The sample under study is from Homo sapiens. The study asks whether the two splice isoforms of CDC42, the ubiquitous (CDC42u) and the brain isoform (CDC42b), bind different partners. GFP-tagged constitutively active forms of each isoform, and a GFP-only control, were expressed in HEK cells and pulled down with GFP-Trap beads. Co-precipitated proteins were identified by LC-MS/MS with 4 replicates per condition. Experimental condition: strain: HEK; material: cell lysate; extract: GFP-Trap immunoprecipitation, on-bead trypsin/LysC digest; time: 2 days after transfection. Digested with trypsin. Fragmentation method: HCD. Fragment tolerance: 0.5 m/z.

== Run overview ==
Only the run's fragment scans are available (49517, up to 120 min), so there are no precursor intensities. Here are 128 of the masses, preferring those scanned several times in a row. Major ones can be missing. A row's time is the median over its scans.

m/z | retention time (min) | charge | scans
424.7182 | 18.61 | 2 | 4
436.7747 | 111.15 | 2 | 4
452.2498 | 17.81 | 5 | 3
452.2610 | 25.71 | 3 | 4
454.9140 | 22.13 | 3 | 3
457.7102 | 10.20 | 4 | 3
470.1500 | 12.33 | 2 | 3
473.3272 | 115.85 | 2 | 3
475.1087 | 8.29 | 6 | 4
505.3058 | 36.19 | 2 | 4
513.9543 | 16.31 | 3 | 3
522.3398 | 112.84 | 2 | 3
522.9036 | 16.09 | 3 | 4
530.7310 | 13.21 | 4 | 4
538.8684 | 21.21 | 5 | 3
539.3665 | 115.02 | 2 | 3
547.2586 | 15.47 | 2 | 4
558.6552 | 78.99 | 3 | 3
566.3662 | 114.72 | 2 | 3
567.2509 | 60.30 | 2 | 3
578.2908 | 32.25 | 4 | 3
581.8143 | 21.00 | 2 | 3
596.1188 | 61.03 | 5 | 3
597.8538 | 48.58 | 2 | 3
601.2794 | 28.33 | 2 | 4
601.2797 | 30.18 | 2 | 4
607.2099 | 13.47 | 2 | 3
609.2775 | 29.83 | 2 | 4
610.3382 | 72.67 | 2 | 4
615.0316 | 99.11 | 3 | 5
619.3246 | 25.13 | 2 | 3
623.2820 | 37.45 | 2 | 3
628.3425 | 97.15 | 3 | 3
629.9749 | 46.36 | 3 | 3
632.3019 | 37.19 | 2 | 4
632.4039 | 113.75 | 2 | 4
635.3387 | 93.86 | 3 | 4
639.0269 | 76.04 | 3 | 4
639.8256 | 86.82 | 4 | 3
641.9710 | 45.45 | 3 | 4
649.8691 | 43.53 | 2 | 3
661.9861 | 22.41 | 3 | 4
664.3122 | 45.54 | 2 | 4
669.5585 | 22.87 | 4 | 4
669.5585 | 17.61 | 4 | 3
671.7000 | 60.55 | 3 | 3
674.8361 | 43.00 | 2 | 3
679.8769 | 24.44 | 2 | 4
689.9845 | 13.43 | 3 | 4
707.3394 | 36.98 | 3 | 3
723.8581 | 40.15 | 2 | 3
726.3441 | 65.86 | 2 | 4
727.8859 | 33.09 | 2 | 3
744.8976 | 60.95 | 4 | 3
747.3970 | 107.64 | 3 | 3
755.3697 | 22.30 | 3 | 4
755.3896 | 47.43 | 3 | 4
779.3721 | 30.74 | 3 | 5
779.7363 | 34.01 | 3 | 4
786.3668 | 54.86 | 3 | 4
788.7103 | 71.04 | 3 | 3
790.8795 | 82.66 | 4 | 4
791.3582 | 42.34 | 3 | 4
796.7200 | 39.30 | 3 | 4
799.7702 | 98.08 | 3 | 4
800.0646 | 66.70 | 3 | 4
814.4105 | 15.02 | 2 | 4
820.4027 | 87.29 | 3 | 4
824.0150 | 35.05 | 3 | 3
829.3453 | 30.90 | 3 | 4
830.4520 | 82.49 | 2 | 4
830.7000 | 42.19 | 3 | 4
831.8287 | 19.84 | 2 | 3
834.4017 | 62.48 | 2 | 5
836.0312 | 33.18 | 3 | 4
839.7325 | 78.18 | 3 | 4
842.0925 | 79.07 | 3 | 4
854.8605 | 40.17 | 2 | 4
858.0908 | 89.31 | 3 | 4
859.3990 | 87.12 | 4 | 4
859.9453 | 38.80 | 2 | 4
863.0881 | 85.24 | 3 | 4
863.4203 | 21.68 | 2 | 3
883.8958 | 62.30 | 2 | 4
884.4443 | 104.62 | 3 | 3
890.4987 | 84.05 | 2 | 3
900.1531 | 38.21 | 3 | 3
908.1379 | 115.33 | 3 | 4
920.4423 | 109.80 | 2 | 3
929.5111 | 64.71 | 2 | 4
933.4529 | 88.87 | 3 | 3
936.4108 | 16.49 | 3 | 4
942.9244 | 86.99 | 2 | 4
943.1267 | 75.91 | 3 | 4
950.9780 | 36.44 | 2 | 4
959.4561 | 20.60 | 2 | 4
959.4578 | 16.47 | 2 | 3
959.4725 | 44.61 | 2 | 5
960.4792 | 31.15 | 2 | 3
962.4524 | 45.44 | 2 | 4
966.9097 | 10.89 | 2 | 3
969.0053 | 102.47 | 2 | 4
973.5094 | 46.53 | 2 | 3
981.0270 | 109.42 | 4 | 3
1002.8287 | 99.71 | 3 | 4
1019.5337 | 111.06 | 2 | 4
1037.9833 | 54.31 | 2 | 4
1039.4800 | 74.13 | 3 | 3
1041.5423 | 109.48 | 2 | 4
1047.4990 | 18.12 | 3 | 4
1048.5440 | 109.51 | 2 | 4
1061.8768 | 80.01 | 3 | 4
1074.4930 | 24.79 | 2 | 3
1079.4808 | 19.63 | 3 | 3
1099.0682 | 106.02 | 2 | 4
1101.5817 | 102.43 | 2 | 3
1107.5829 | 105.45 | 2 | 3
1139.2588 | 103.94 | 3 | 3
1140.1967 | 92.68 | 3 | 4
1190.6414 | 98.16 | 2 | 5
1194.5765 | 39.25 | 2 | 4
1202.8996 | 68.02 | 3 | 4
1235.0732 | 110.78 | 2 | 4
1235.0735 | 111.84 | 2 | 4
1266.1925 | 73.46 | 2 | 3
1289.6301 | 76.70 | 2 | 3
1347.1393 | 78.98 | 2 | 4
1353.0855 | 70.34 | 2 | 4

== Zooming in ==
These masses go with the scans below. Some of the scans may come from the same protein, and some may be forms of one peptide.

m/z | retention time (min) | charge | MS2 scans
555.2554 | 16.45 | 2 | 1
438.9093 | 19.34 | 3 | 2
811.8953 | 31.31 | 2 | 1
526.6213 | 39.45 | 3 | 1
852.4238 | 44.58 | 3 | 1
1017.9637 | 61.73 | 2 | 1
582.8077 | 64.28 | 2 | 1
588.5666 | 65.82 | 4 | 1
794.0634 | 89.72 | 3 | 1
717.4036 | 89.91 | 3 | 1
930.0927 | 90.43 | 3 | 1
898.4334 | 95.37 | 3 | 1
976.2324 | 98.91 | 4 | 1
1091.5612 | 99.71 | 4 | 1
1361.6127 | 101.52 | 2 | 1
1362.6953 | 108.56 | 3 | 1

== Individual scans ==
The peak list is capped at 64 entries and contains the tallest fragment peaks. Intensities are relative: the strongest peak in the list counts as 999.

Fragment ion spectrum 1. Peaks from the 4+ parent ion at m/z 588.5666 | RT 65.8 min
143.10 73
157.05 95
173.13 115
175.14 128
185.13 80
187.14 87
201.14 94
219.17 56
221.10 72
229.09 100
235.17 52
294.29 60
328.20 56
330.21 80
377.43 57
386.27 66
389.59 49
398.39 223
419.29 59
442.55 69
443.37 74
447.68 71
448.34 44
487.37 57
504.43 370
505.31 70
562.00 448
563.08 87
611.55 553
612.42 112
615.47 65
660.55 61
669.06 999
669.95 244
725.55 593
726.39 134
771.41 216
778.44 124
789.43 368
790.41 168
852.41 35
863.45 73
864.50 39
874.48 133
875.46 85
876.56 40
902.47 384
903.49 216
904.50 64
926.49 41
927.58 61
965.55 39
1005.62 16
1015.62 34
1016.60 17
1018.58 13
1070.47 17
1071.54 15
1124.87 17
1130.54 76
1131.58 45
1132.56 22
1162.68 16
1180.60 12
Annotation: y1-H2O = 157.05; y1 = 175.14; a2 = 235.17; y6(2+) = 398.39; b3 = 419.29; y8(2+) = 504.43; y9(2+) = 562.00; y10(2+) = 611.55; y11(2+) = 669.06; y12(2+) = 725.55; b7-H2O = 771.41; y6-NH3 = 778.44; b7 = 789.43; b7 iso1 = 790.41; a8 = 874.48; b8 = 902.47; b8 iso1 = 903.49; b9 = 1015.62; b9 iso1 = 1016.60; b10 = 1130.54; b10 iso1 = 1131.58
Top hit: DFRPVSSIIDVDLVPETHRR - secure, 99%

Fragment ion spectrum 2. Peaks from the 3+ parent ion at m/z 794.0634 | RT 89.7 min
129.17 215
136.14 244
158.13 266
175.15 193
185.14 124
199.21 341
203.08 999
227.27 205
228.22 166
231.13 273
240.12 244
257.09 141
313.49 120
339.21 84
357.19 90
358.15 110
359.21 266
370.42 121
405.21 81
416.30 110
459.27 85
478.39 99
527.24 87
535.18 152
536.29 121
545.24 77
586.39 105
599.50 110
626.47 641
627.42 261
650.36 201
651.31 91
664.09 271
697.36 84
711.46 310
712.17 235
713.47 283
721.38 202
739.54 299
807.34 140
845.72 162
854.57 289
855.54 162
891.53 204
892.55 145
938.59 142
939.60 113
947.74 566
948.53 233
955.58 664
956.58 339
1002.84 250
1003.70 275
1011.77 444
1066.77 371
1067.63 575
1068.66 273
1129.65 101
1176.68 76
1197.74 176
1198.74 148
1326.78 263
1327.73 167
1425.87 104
Annotation: none
Top hit: unassigned

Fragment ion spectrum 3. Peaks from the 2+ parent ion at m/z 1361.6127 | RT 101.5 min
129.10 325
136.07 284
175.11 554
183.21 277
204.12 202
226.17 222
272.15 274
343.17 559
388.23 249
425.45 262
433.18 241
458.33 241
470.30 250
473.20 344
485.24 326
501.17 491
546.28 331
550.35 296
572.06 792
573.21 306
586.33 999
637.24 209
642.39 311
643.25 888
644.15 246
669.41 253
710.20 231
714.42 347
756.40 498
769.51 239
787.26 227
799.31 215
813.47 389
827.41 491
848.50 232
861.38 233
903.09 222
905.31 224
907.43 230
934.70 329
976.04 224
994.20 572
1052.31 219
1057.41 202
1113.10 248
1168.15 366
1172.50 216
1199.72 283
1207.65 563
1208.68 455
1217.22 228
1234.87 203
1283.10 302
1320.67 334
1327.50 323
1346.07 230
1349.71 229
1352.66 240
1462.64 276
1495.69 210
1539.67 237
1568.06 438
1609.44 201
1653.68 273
Annotation: y1 = 175.11; y2 = 272.15; y3 = 343.17; b3 = 388.23; y4 = 458.33; a4 = 473.20; b4 = 501.17; b5 = 572.06; b6 = 643.25; b6 iso1 = 644.15; b7 = 756.40; y17(2+) or a8 = 827.41; y8 = 848.50; y9 = 905.31; y19(2+) = 934.70; y24(2+) = 1168.15; y12 = 1207.65; y12 iso1 = 1208.68; y26(2+) = 1283.10; b13 = 1327.50; precursor-H2O(2+) = 1352.66; y16 = 1539.67; y17 = 1653.68
Top hit: [+42.0106]-DDDIAALVVDNGSGMCKAGFAGDDAPR - probable, 90%

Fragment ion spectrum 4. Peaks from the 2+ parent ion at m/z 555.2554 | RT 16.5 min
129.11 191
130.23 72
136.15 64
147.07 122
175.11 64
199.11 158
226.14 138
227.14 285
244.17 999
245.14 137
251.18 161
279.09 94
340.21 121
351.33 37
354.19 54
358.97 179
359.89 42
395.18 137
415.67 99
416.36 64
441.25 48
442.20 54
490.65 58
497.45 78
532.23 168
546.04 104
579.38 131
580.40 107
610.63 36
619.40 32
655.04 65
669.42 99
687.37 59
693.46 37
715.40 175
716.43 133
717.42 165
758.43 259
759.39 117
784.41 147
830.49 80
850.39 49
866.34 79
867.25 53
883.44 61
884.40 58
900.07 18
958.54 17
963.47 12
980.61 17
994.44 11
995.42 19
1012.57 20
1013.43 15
Annotation: none
Top hit: no reliable match

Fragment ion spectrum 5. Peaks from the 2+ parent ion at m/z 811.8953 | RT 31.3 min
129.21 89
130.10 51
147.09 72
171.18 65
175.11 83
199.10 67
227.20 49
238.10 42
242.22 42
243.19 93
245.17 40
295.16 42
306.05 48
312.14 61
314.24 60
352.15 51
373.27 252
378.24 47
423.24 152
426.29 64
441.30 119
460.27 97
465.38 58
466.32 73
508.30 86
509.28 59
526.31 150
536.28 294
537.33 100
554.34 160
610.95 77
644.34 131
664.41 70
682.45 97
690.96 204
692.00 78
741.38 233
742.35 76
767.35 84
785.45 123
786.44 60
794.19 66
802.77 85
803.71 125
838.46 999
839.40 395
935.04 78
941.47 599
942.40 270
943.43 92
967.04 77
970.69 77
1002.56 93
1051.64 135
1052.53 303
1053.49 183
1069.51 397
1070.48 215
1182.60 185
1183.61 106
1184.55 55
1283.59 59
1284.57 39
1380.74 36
Annotation: b2 or y1-H2O = 129.21; y1 = 147.09; b4 = 243.19; a5 = 312.14; y3 = 373.27; b6-H2O = 423.24; b6 = 441.30; y4 = 460.27; a7 = 526.31; b7-H2O = 536.28; b7-H2O iso1 = 537.33; b7 = 554.34; y6 = 644.34; b8-H2O = 664.41; b8 = 682.45; y13(2+) = 690.96; y7 = 741.38; y7 iso1 = 742.35; b9-H2O = 767.35; b9 = 785.45; b9 iso1 = 786.44; precursor-H2O(2+) = 802.77; precursor-NH3(2+) = 803.71; y8 = 838.46; y8 iso1 = 839.40; y9 = 941.47; y9 iso1 = 942.40; y10-NH3 = 1052.53; y10-NH3 iso1 = 1053.49; y10 = 1069.51; y10 iso1 = 1070.48; y11 = 1182.60; y11 iso1 = 1183.61; y12 = 1283.59; y12 iso1 = 1284.57; y13 = 1380.74
Top hit: AGGGPTLQCPPPSSPEK - probable, 90%

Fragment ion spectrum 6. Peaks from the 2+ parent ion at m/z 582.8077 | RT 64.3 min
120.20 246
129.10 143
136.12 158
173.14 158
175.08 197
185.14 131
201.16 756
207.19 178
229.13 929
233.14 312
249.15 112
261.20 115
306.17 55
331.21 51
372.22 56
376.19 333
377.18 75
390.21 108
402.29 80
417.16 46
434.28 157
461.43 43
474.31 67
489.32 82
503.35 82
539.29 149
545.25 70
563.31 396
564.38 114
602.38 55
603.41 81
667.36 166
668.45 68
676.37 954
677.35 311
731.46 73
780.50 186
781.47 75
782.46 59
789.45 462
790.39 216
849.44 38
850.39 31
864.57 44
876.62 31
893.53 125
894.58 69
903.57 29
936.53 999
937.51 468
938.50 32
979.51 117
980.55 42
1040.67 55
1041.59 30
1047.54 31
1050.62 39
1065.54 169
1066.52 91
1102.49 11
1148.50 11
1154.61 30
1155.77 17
Annotation: immonium F = 120.20; y1 = 175.08; a2 = 201.16; b2 = 229.13; y2 = 306.17; b3 = 376.19; b3 iso1 = 377.18; y3-NH3 = 417.16; y3 = 434.28; b4 = 489.32; y4-H2O = 545.25; y4 = 563.31; y4 iso1 = 564.38; b5 = 602.38; y5 = 676.37; y5 iso1 = 677.35; b6 = 731.46; y6 = 789.45; y6 iso1 = 790.39; y7 = 936.53; y7 iso1 = 937.51; y8-H2O = 1047.54; y8 = 1065.54; y8 iso1 = 1066.52
Top hit: VEFILEQMR - secure, 99%

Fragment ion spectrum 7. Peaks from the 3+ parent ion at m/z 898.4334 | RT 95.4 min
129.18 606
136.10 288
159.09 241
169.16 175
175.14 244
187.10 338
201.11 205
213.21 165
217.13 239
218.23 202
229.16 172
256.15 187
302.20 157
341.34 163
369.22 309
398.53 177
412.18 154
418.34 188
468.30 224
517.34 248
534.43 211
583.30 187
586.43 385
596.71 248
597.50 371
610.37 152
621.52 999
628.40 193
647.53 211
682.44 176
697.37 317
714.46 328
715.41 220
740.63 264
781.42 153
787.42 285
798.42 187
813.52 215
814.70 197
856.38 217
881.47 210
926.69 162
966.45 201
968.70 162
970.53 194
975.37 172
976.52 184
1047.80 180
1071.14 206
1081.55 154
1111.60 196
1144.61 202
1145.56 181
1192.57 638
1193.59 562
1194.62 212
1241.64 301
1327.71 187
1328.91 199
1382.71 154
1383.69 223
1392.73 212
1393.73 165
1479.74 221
Annotation: y1-H2O = 129.18; b2 = 229.16; y5 = 583.30; b6-H2O = 610.37; b6 = 628.40; y12(2+) = 647.53; y6 = 682.44; y14(2+) = 740.63; y7 = 781.42; b8 = 856.38; y9 = 966.45; b9 = 970.53; y11 = 1192.57; y11 iso1 = 1193.59; b13-H2O = 1382.71; y14 = 1479.74
Top hit: IDATQVEVNPFGETPEGQVVCFDAK - probable, 90%

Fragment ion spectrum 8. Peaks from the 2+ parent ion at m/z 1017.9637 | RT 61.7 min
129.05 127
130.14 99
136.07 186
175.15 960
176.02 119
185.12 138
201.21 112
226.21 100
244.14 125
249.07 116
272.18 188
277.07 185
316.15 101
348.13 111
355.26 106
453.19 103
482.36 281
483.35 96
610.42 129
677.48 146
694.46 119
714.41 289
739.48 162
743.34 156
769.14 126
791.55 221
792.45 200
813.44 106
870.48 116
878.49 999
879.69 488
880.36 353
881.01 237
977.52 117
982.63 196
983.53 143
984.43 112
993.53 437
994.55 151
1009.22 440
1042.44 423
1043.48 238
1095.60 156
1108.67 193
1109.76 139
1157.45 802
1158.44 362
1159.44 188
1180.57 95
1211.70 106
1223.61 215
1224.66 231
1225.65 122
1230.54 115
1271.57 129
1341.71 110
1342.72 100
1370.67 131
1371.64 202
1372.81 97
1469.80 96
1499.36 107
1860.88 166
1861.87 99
Annotation: immonium Y = 136.07; y1 = 175.15; a2 = 249.07; y2-H2O = 272.18; b2 = 277.07; b3 = 348.13; y3 = 453.19; y5 = 694.46; y11(2+) = 714.41; y7 = 878.49; y7 iso1 = 879.69; y14(2+) = 880.36; y8 = 993.53; y8 iso1 = 994.55; precursor-H2O(2+) = 1009.22; b8 = 1042.44; b8 iso1 = 1043.48; y9 = 1108.67; y9 iso1 = 1109.76; b9 = 1157.45; b9 iso1 = 1158.44; y10 = 1271.57; b11 = 1341.71; b11 iso1 = 1342.72; b12 = 1469.80; b15 = 1860.88; b15 iso1 = 1861.87
Top hit: FEAMERYDDAIQLYDR - secure, 99%

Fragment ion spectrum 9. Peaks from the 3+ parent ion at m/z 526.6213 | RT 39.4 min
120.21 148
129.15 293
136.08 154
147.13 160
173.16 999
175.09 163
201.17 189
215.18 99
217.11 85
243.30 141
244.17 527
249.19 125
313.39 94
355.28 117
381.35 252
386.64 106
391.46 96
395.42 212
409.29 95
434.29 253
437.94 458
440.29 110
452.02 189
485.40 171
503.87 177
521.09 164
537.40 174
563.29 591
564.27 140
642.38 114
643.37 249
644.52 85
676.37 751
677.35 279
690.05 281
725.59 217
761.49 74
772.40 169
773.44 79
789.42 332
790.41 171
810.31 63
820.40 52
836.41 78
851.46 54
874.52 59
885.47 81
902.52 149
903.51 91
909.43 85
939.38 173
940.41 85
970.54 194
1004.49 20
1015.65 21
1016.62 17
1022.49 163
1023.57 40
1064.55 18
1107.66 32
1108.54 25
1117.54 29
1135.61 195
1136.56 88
Compared with scan 6, the neutral mass is about 413.24 Da heavier. Shared peaks include scan 6's y1, y3, y4 and y5. Shifted by that mass: scan 6's b2 to 642.38 (b5 here), b4 to 902.52 (b7 here), b5 to 1015.65 (b8 here).
Annotation: immonium F = 120.21; y1 = 175.09; y6(2+) or b6(2+) = 395.42; y3 = 434.29; b7(2+) = 452.02; y4 = 563.29; y4 iso1 = 564.27; b5 = 642.38; y5 = 676.37; y5 iso1 = 677.35; y11(2+) = 725.59; a6 = 761.49; y6-NH3 or b6-NH3 = 772.40; y6 or b6 = 789.42; a7 = 874.52; b7 = 902.52; b7 iso1 = 903.51; b8 = 1015.65; b8 iso1 = 1016.62
Top hit: KERVEFILEQMR - secure, 99%

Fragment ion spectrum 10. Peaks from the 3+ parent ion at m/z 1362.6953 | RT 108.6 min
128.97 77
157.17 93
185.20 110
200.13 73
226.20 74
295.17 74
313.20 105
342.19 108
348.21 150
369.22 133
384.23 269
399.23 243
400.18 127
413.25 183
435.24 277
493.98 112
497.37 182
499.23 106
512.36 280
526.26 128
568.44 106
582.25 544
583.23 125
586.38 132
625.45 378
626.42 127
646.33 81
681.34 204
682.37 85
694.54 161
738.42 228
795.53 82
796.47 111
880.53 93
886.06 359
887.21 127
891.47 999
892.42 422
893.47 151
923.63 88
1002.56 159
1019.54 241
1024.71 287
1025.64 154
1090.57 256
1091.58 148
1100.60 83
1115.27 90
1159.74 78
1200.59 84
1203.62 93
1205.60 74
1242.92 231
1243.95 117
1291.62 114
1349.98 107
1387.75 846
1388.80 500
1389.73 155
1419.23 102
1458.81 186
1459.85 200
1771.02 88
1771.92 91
Annotation: y1-H2O = 128.97; b6(2+) = 313.20; b3 = 342.19; y3 = 348.21; b4 = 413.25; y4 = 435.24; b5 = 512.36; y5 = 582.25; y5 iso1 = 583.23; b6 = 625.45; b6 iso1 = 626.42; y12(2+) or b13-H2O(2+) = 646.33; y6 = 681.34; y6 iso1 = 682.37; y13(2+) = 694.54; b7 = 738.42; b8 = 795.53; y17(2+) = 886.06; y8 = 891.47; y8 iso1 = 892.42; b9 = 923.63; y9-NH3 = 1002.56; y9 = 1019.54; b10 = 1024.71; b10 iso1 = 1025.64; y10 = 1090.57; y10 iso1 = 1091.58; y21(2+) or b21(2+) = 1100.60; y11 = 1203.62; b26(2+) = 1349.98; y13 = 1387.75; y14 = 1458.81; y14 iso1 = 1459.85; y17 = 1771.02; y17 iso1 = 1771.92
Top hit: IDLAVLLGKTPSTMENDSSNLDPSQAPSLAQPLVFSNSK via the M+1 peak - favoured, 80% or IDLAVLLGKTPSTMEN[+0.9840]DSSNLDPSQAPSLAQPLVFSNSK - outside chance, 5% or something unlisted - outside chance, 15%

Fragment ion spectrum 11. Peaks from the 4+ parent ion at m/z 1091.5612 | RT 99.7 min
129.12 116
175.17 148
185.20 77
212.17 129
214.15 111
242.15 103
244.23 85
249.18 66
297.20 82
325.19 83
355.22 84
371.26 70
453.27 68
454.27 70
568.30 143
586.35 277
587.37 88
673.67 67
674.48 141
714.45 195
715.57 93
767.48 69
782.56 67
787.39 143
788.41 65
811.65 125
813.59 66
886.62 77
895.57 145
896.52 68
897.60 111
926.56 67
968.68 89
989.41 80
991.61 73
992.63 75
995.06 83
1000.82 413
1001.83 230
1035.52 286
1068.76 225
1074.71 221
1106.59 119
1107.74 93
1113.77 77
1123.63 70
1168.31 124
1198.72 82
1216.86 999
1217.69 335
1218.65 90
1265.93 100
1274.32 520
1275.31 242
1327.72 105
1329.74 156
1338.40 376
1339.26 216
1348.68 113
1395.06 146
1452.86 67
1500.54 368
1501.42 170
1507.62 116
Annotation: y1 = 175.17; a2 = 214.15; b2 = 242.15; b3 = 355.22; y20(3+) = 811.65; b8 = 895.57; b8 iso1 = 896.52; y15(2+) = 968.68; b9-NH3 = 991.61; y25(3+) = 1000.82; y17(2+) = 1068.76; y18-H2O(2+) = 1123.63; y19(2+) = 1168.31; y20(2+) = 1216.86; y21(2+) = 1274.32; y22(2+) = 1338.40; y23(2+) = 1395.06; y25(2+) = 1500.54
Top hit: QILLGIQELLNEPNIQDPAQAEAYTIYCQNRVEYEKR - probable, 90%

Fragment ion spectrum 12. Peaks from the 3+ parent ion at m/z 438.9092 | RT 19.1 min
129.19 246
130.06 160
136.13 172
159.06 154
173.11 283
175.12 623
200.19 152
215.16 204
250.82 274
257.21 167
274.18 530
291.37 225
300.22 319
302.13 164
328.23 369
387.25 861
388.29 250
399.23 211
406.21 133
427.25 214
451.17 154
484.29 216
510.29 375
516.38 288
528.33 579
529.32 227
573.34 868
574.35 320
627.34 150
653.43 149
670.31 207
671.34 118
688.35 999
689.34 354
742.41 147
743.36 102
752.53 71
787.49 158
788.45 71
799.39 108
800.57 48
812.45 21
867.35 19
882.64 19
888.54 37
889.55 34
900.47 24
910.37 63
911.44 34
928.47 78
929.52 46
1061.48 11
Annotation: y1 = 175.12; y2-NH3 = 257.21; y2 = 274.18; b3 = 387.25; b3 iso1 = 388.29; b4 = 516.38; y6 = 799.39; y6 iso1 = 800.57; y7 = 928.47; y7 iso1 = 929.52
Top hit: EQEEKLQRVR - secure, 99%

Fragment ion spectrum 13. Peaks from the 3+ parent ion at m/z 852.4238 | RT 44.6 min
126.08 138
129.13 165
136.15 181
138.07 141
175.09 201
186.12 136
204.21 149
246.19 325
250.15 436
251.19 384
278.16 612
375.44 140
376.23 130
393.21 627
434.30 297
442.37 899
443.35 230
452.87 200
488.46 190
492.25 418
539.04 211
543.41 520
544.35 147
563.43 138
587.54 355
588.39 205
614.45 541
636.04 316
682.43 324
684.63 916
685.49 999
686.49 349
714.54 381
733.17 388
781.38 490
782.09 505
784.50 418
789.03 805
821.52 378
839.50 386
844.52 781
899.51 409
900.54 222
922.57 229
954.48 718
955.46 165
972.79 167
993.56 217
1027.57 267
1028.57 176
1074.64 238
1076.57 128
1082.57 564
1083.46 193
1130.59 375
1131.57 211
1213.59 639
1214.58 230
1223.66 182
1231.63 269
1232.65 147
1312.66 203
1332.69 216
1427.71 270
Annotation: b2(2+) = 126.08; y1 = 175.09; y2 = 246.19; y4 = 442.37; y4 iso1 = 443.35; y5 = 543.41; y5 iso1 = 544.35; y6 = 614.45; y7 = 685.49; y7 iso1 = 686.49; y15(2+) = 782.09; y8 = 784.50; b9 = 821.52; y9 = 899.51; y9 iso1 = 900.54; b10 = 922.57; b11 = 993.56; y10 = 1027.57; y10 iso1 = 1028.57; b12-H2O = 1076.57; y11 = 1130.59; y11 iso1 = 1131.57; b13 = 1223.66; y12 = 1231.63; y12 iso1 = 1232.65; y13 = 1332.69
Top hit: LHTAANAAATATETTCQDVAATPVAR - probable, 90%

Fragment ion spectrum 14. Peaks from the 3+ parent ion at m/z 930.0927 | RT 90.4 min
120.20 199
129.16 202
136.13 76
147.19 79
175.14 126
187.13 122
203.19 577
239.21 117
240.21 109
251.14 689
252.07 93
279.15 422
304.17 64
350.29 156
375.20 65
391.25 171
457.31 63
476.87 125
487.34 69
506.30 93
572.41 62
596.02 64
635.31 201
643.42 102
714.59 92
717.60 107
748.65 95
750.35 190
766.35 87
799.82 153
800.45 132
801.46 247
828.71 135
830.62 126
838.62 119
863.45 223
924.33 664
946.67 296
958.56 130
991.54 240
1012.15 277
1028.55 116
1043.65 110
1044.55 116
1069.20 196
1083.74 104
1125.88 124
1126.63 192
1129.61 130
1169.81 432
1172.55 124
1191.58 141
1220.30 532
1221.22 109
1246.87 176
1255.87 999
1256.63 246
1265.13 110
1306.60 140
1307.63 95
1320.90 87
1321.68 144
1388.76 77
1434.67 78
Annotation: immonium F = 120.20; y1 = 175.14; a2 = 251.14; b2 = 279.15; y2 = 304.17; b3 = 350.29; y3 = 391.25; y8-H2O(2+) = 487.34; y4 = 506.30; y5 = 635.31; y6 = 750.35; b7 = 766.35; b14(2+) = 799.82; y14(2+) = 838.62; y7 = 863.45; precursor-H2O(3+) = 924.33; y16(2+) = 946.67; y8 = 991.54; y17(2+) = 1012.15; y19(2+) = 1125.88; y20(2+) = 1169.81; y10 = 1191.58; y21(2+) = 1220.30; y22-H2O(2+) = 1246.87; y22(2+) = 1255.87; y11 = 1306.60; y12 = 1434.67
Top hit: FMATSDLMSELQKDSIQLDEDSER - secure, 99%

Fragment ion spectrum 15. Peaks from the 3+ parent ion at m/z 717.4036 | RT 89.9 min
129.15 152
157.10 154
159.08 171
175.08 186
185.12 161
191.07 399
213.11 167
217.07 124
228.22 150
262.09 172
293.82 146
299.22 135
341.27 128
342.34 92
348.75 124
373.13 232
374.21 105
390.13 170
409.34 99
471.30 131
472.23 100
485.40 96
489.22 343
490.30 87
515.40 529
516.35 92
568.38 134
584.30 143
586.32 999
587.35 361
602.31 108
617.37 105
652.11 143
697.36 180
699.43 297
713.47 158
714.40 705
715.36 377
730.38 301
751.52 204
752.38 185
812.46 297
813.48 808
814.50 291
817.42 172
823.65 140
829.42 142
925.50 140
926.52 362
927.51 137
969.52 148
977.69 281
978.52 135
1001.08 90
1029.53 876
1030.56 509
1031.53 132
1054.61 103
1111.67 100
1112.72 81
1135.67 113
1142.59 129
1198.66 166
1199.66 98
Annotation: none
Top hit: no peptide assigned

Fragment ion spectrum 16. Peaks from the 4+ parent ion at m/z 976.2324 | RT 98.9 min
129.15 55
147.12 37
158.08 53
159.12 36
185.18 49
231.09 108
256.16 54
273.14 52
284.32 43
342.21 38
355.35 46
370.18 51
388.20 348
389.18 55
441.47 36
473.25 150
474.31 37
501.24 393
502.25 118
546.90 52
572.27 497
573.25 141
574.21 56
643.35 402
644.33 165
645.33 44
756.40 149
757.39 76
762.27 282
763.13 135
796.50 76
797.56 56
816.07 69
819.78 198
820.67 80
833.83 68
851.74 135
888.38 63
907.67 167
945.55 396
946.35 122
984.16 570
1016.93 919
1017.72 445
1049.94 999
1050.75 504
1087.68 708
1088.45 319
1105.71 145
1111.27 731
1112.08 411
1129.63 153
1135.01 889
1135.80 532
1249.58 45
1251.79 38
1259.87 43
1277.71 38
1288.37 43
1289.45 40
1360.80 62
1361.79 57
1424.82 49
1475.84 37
Relative to scan 3, the neutral mass is about 1179.69 Da heavier. Shared peaks include scan 3's b3, b4, b5, b6 and b7.
Annotation: b1 = 158.08; b2 = 273.14; b3-H2O = 370.18; b3 = 388.20; b3 iso1 = 389.18; y8(2+) = 441.47; a4 = 473.25; b4 = 501.24; b4 iso1 = 502.25; b5 = 572.27; b5 iso1 = 573.25; b6 = 643.35; b6 iso1 = 644.33; b7 = 756.40; b7 iso1 = 757.39; y22(3+) or y14(2+) = 762.27; y23(3+) = 796.50; y15(2+) = 819.78; y28(3+) = 945.55; y30(3+) = 1016.93; y31(3+) = 1049.94; y32(3+) = 1087.68; y33(3+) = 1111.27; y34(3+) = 1135.01; y24(2+) = 1259.87; y25(2+) = 1288.37
Top hit: [+42.0106]-DDDIAALVVDNGSGMCKAGFAGDDAPRAVFPSIVGRPR - probable, 90%

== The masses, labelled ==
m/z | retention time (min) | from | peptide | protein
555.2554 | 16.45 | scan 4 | unlabelled | -
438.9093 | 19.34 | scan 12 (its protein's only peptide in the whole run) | EQEEKLQRVR | TRIM54 (rests on one peptide)
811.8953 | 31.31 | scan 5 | AGGGPTLQCPPPSSPEK | MBOAT7
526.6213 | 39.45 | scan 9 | KERVEFILEQMR | PSMD12
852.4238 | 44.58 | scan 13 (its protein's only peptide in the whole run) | LHTAANAAATATETTCQDVAATPVAR | MRPS30 (rests on one peptide)
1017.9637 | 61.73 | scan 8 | FEAMERYDDAIQLYDR | EMC2
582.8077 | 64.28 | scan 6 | VEFILEQMR | PSMD12
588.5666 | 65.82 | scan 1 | DFRPVSSIIDVDLVPETHRR | PARD6G
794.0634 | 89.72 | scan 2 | unlabelled | -
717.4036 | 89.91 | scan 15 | unlabelled | -
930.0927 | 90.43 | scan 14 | FMATSDLMSELQKDSIQLDEDSER | CAND2
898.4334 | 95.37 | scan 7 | IDATQVEVNPFGETPEGQVVCFDAK | SUCLG2
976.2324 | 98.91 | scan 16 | [+42.0106]-DDDIAALVVDNGSGMCKAGFAGDDAPRAVFPSIVGRPR | ACTB
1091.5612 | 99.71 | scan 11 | QILLGIQELLNEPNIQDPAQAEAYTIYCQNRVEYEKR | UBE2I
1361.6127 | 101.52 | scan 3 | [+42.0106]-DDDIAALVVDNGSGMCKAGFAGDDAPR | ACTB
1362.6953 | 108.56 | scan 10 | IDLAVLLGKTPSTMENDSSNLDPSQAPSLAQPLVFSNSK via the M+1 peak (modification uncertain) | UBAP2L

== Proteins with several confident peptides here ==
- Scans 3 and 16: 2 peptides of Actin, cytoplasmic 1 (ACTB, P60709). These scans cover residues 2-39 of its 375 residues.
- Scans 6 and 9: 2 peptides of 26S proteasome non-ATPase regulatory subunit 12 (PSMD12, O00232). These scans cover residues 180-191 of its 456 residues.